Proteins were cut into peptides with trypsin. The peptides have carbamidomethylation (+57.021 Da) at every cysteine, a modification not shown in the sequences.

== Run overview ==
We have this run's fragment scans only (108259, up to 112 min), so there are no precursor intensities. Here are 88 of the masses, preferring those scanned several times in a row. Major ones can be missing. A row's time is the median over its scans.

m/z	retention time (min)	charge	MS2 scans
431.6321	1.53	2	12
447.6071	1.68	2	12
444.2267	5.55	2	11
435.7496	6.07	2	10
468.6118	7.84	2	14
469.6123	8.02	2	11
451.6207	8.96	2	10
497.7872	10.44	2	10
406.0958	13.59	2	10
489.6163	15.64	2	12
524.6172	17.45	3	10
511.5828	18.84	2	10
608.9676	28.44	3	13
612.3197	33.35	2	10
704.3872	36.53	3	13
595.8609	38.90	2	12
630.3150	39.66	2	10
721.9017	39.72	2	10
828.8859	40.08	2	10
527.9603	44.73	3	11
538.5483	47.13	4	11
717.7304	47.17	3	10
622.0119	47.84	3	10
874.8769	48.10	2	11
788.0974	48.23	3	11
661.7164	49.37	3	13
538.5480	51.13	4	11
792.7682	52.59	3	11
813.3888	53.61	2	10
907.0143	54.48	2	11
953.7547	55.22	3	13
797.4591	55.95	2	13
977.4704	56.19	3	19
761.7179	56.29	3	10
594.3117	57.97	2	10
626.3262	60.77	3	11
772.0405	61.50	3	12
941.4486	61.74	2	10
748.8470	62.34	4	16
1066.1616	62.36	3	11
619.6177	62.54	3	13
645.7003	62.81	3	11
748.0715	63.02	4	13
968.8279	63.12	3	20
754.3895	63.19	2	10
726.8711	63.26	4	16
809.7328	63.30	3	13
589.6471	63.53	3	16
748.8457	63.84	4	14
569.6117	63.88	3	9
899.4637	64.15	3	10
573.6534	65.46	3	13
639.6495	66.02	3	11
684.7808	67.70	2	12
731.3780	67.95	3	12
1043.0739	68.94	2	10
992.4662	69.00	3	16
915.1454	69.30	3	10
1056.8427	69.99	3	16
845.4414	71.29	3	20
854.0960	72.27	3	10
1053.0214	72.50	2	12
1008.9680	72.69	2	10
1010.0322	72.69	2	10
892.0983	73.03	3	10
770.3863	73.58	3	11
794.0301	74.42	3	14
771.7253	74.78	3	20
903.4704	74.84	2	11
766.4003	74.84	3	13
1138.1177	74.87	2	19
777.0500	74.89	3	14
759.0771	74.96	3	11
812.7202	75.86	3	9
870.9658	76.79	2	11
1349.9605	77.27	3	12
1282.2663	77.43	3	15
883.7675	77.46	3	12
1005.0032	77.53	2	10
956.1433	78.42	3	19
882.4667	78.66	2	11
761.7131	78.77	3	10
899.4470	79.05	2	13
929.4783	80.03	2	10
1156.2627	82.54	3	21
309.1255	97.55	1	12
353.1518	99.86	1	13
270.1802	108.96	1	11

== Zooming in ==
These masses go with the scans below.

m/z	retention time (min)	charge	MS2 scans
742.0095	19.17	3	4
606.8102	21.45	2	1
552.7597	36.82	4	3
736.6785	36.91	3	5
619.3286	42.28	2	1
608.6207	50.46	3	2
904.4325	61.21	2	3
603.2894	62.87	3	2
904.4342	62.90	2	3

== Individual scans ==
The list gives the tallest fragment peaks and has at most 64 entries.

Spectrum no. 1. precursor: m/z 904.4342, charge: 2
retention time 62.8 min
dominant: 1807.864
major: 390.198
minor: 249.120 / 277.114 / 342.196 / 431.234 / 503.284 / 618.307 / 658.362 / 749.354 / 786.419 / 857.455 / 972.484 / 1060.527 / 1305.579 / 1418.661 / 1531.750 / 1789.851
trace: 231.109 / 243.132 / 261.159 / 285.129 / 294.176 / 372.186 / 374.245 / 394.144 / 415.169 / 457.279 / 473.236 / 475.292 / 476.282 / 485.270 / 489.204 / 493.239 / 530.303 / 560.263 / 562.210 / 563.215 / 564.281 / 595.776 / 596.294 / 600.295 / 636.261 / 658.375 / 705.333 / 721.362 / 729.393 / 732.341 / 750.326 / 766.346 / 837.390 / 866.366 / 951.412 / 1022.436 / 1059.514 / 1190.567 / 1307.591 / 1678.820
Peak labels:
294.176 y2 +FK
431.234 y3 +H
530.303 y4 +V
658.362 y5 +Q
729.393 y6 +A
786.419 y7 +G
857.455 y8 +A
972.484 y9 +D
1059.514 y10 +S
1190.567 y11 +M
595.776 y11^2
1305.579 y12 +D
1418.661 y13 +L
1531.750 y14 +L
1678.820 y15 +F
277.114 b2 +EF
390.198 b3 +L
503.284 b4 +L
618.307 b5 +D
749.354 b6 +M
951.412 b8 +SD
1022.436 b9 +A
372.186 b3-18
485.270 b4-18
600.295 b5-18
249.120 a2
1807.864 p
261.159 int. FL
473.236 int. LLDM
Leading candidate: EFLLDMSDAGAQVHFK (almost certain)

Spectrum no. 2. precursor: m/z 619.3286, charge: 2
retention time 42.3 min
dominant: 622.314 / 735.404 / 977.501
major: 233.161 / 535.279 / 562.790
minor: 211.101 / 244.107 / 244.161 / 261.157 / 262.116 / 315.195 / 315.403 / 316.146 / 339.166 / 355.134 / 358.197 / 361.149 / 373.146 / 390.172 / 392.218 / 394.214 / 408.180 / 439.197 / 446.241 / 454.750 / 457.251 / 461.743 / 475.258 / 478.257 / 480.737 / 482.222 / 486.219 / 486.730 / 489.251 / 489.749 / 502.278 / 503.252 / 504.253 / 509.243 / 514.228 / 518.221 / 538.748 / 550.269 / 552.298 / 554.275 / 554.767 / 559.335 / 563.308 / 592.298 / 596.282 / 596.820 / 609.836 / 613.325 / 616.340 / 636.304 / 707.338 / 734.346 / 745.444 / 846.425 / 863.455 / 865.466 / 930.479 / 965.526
Peak labels:
244.161 y2 +PK
315.195 y3 +A
478.257 y4 +Y
535.279 y5 +G
622.314 y6 +S
735.404 y7 +L
863.455 y8 +Q
977.501 y9 +N
489.251 y9^2
562.790 y10^2 +F
261.157 b2 +LF
503.252 b4 +NQ
616.340 b5 +L
846.425 y8-17
480.737 y9-17^2
554.275 y10-17^2
233.161 a2
262.116 int. FN
390.172 int. FNQ
489.749 y9^2 13C
Leading candidate: LFNQLSGYAPK (almost certain)

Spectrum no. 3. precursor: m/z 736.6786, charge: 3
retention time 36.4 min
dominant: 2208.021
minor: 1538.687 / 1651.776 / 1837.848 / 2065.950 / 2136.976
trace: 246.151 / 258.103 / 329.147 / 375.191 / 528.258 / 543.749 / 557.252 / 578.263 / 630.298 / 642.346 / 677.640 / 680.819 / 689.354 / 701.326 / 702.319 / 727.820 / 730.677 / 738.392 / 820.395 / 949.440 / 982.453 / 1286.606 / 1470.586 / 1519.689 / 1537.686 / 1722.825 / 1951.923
Peak labels:
246.151 y2 +AR
375.191 y3 +E
689.354 y6 +AKD
820.395 y7 +M
949.440 y8 +E
543.749 y9^2 +H
1286.606 y11 +TV
701.326 y12^2 +D
1538.687 y13 +H
1651.776 y14 +I
1722.825 y15 +A
1837.848 y16 +D
2065.950 y18 +DL
2136.976 y19 +A
258.103 b3 +AAD
557.252 b6 +LDA
630.298 b12^2
1519.689 b14 +EM
730.677 p-18^3
2208.021 p
Leading candidate: AADLDAIHDTVHEMAKDEAR (almost certain)

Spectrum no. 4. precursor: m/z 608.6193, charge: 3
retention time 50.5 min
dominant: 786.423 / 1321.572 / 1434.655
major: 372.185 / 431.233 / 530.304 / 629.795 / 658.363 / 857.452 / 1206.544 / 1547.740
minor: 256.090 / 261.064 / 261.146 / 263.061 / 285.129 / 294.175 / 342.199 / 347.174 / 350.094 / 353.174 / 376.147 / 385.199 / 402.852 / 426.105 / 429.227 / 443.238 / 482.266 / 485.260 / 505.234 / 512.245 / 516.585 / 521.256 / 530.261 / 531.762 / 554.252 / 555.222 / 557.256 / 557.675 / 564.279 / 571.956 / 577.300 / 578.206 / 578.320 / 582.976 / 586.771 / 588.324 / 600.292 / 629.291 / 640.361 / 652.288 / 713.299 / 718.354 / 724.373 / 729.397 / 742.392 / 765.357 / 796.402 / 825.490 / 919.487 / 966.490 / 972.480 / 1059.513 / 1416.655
Compared with scan 1, this peptide measures about 15.98 Da heavier. The peaks in common include that scan's y3, y4, y5, y6, y7, y8, y9 and y10. Shifted by that mass: scan 1's y11 to 1206.544, y12 to 1321.572, y13 to 1434.655, y14 to 1547.740.
Peak labels:
294.175 y2 +FK
431.233 y3 +H
530.304 y4 +V
658.363 y5 +Q
729.397 y6 +A
786.423 y7 +G
857.452 y8 +A
429.227 y8^2
972.480 y9 +D
1059.513 y10 +S
530.261 y10^2
1206.544 y11 +M(+15.99)
1321.572 y12 +D
1434.655 y13 +L
1547.740 y14 +L
516.585 y14^3
385.199 y7-17^2
521.256 y10-18^2
652.288 y12-18^2
1416.655 y13-18
372.185 b3-18
600.292 b5-18
285.129 int. HF
342.199 int. LLD
Leading candidate: EFLLDM(+15.99)SDAGAQVHFK (almost certain)

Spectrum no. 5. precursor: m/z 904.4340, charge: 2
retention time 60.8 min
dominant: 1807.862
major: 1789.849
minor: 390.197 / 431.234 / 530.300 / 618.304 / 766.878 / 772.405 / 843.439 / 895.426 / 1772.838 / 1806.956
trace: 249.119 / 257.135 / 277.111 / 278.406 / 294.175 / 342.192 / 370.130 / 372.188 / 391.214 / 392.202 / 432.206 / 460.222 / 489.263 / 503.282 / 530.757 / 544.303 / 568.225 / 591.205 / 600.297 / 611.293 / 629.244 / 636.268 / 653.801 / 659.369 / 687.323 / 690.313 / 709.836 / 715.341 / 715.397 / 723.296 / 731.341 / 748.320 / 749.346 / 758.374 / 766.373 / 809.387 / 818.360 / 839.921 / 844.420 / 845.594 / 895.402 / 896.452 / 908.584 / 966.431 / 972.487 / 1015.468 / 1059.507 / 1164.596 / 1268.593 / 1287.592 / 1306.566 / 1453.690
The same precursor as scan 1, but 2 min earlier. Recurring here: that scan's b4, b5, b6, y2, y3, y4, y9 and y10.
Peak labels:
294.175 y2 +FK
431.234 y3 +H
530.300 y4 +V
972.487 y9
1059.507 y10 +S
709.836 y13^2 +LDM
766.373 y14^2 +L
277.111 b2 +EF
390.197 b3 +L
503.282 b4 +L
618.304 b5 +D
749.346 b6 +M
372.188 b3-18
600.297 b5-18
731.341 b6-18
818.360 b7-18
249.119 a2
895.426 p-18^2
489.263 int. FLLD
Leading candidate: EFLLDMSDAGAQVHFK (almost certain)

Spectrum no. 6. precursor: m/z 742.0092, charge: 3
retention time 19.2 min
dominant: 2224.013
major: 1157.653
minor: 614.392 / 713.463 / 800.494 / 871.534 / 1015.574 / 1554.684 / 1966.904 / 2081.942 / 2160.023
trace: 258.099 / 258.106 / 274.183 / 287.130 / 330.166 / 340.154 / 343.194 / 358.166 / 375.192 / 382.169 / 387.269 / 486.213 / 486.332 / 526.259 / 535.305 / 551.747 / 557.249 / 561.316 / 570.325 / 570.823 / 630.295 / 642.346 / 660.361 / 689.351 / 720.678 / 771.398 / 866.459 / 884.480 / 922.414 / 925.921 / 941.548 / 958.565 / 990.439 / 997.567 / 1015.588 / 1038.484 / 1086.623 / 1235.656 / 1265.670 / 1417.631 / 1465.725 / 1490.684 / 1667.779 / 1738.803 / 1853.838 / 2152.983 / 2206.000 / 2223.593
Against scan 3, the neutral mass is about 15.99 Da heavier. The peaks in common include that scan's b3, b6, b12^2, y3 and y6. Moved by the same mass, divided by the ion's charge: scan 3's y9^2 to 551.747, y13 to 1554.684, y14 to 1667.779, y15 to 1738.803, y16 to 1853.838.
Peak labels:
375.192 y3 +EAR
689.351 y6 +AKD
551.747 y9^2 +HEM(+15.99)
1417.631 y12 +DTV
1554.684 y13 +H
1667.779 y14 +I
1738.803 y15 +A
1853.838 y16 +D
1966.904 y17 +L
2081.942 y18 +D
2152.983 y19 +A
258.106 b3 +AAD
486.213 b5 +LD
557.249 b6 +A
922.414 b9 +IHD
630.295 b12^2 +TVH
358.166 y3-17
1038.484 y9-64
1490.684 y13-64
720.678 p-64^3
2224.013 p
Leading candidate: AADLDAIHDTVHEM(+15.99)AKDEAR (almost certain)

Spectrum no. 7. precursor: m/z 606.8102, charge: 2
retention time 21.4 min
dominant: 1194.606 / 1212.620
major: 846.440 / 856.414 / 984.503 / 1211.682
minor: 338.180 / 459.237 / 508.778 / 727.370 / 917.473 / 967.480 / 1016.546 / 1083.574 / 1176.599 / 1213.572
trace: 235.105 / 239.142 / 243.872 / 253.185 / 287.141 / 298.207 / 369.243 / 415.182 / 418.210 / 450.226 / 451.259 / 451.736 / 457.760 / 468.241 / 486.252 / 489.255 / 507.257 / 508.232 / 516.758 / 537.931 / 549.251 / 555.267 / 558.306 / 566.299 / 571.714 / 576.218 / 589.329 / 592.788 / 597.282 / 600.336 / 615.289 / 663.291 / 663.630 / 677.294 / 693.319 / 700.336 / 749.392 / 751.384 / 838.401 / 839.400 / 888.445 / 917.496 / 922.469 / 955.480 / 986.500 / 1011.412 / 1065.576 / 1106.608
Peak labels:
338.180 y2 +YR
451.259 y3 +L
727.370 y5 +EF
856.414 y6 +E
984.503 y7 +K
1083.574 y8 +V
486.252 b4
615.289 b5 +E
838.401 y6-18
967.480 y7-17
1065.576 y8-18
468.241 b4-18
597.282 b5-18
1212.620 p
Leading candidate: EVKEEFLYR (almost certain)

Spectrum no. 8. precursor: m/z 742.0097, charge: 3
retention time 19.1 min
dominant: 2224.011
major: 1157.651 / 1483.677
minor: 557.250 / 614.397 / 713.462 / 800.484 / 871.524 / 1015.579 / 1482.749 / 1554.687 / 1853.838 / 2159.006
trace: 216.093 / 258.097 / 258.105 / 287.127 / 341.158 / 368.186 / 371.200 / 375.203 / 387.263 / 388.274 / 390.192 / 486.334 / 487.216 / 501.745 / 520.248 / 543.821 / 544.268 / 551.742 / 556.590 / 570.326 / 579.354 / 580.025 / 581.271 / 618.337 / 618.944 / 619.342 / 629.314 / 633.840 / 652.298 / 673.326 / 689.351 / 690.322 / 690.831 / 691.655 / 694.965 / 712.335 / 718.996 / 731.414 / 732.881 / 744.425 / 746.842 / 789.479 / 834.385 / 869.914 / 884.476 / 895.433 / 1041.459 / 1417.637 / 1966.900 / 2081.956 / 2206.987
The same precursor as scan 6 and at about the same time. The peaks in common include scan 6's b6, y6, y9^2, y12, y13, y16, y17 and y18.
Peak labels:
375.203 y3 +EAR
689.351 y6 +AKD
551.742 y9^2 +HEM(+15.99)
1417.637 y12 +DTV
1554.687 y13 +H
834.385 y14^2 +I
869.914 y15^2 +A
1853.838 y16 +D
1966.900 y17 +L
2081.956 y18 +D
1041.459 y18^2
258.105 b3 +AAD
557.250 b6 +LDA
2224.011 p
Leading candidate: AADLDAIHDTVHEM(+15.99)AKDEAR (almost certain)

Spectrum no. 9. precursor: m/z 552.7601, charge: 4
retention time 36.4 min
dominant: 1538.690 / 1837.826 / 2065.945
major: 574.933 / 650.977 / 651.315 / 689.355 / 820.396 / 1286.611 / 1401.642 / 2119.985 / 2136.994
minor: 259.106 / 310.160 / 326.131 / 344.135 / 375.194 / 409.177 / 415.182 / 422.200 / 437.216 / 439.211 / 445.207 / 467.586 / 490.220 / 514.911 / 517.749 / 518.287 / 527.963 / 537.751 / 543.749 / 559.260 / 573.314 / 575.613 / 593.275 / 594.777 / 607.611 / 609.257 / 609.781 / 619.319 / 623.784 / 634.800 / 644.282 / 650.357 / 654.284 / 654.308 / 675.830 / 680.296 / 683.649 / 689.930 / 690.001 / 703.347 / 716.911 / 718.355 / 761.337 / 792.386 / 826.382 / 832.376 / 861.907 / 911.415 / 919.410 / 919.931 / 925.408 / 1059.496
Same neutral mass as scan 3, in a different charge state and at about the same time. Shared peaks include scan 3's y6, y7, y9^2, y11, y13, y16, y18 and y19.
Peak labels:
375.194 y3 +EAR
490.220 y4 +D
689.355 y6 +AK
820.396 y7 +M
543.749 y9^2 +HE
593.275 y10^2 +V
1286.611 y11 +T
1401.642 y12 +D
1538.690 y13 +H
826.382 y14^2 +I
861.907 y15^2 +A
574.933 y15^3
1837.826 y16 +D
919.410 y16^2
650.977 y17^3 +L
2065.945 y18 +D
2136.994 y19 +A
634.800 y11-18^2
761.337 y13-17^2
2119.985 y19-17
415.182 int. ADLD
651.315 y17^3 13C
Leading candidate: AADLDAIHDTVHEMAKDEAR (almost certain)

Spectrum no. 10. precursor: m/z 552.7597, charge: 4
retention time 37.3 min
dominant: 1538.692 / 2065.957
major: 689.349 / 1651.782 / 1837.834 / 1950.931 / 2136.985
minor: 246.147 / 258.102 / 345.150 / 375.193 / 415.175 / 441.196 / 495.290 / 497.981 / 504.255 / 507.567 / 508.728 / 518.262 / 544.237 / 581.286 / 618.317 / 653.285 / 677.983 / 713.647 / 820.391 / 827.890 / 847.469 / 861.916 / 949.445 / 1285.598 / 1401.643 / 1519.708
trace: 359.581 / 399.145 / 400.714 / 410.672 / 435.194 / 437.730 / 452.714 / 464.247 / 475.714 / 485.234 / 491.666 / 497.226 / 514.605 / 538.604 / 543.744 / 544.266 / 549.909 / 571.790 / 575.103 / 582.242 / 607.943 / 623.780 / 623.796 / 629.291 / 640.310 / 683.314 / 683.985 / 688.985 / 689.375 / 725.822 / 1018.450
Same precursor as scan 9. The peaks in common include that scan's y7, y9^2, y12, y13, y15^2, y16, y18 and y19.
Peak labels:
375.193 y3 +EAR
618.317 y5 +KD
689.349 y6 +A
820.391 y7 +M
949.445 y8 +E
543.744 y9^2 +H
1401.643 y12 +DTV
1538.692 y13 +H
1651.782 y14 +I
861.916 y15^2 +A
1837.834 y16 +D
1950.931 y17 +L
2065.957 y18 +D
2136.985 y19 +A
258.102 b3 +AAD
1519.708 b14
452.714 b9-18^2
Leading candidate: AADLDAIHDTVHEMAKDEAR (almost certain)

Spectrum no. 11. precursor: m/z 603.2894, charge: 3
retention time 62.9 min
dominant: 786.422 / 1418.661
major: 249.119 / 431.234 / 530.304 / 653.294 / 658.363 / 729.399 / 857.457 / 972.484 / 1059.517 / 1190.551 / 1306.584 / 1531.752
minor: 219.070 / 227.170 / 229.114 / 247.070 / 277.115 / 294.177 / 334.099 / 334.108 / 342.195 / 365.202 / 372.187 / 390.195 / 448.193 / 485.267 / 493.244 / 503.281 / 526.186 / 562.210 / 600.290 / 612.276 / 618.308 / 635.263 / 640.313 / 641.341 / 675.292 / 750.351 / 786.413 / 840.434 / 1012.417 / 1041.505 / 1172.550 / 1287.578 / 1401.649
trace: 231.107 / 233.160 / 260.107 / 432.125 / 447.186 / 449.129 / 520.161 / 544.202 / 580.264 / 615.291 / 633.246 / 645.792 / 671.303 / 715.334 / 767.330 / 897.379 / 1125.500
The same neutral mass as scan 5, in a different charge state, but 2 min later. Recurring here: that scan's b3, b4, b5, y2, y3, y4, y9 and y10.
Peak labels:
294.177 y2 +FK
431.234 y3 +H
530.304 y4 +V
658.363 y5 +Q
729.399 y6 +A
365.202 y6^2
786.422 y7 +G
857.457 y8 +A
972.484 y9 +D
1059.517 y10 +S
1190.551 y11 +M
653.294 y12^2 +D
1418.661 y13 +L
1531.752 y14 +L
277.115 b2 +EF
390.195 b3 +L
503.281 b4 +L
618.308 b5 +D
641.341 y5-17
840.434 y8-17
1041.505 y10-18
1172.550 y11-18
1287.578 y12-18
1401.649 y13-17
372.187 b3-18
485.267 b4-18
600.290 b5-18
249.119 a2
247.070 int. DM
447.186 int. LDMS
449.129 int. DMSD
Leading candidate: EFLLDMSDAGAQVHFK (almost certain)

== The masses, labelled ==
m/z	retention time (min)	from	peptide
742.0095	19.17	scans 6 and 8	AADLDAIHDTVHEM(+15.99)AKDEAR
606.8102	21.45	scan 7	EVKEEFLYR
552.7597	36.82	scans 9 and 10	AADLDAIHDTVHEMAKDEAR
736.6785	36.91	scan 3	AADLDAIHDTVHEMAKDEAR
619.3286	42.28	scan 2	LFNQLSGYAPK
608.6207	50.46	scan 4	EFLLDM(+15.99)SDAGAQVHFK
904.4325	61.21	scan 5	EFLLDMSDAGAQVHFK
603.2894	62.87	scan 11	EFLLDMSDAGAQVHFK
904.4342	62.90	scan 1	EFLLDMSDAGAQVHFK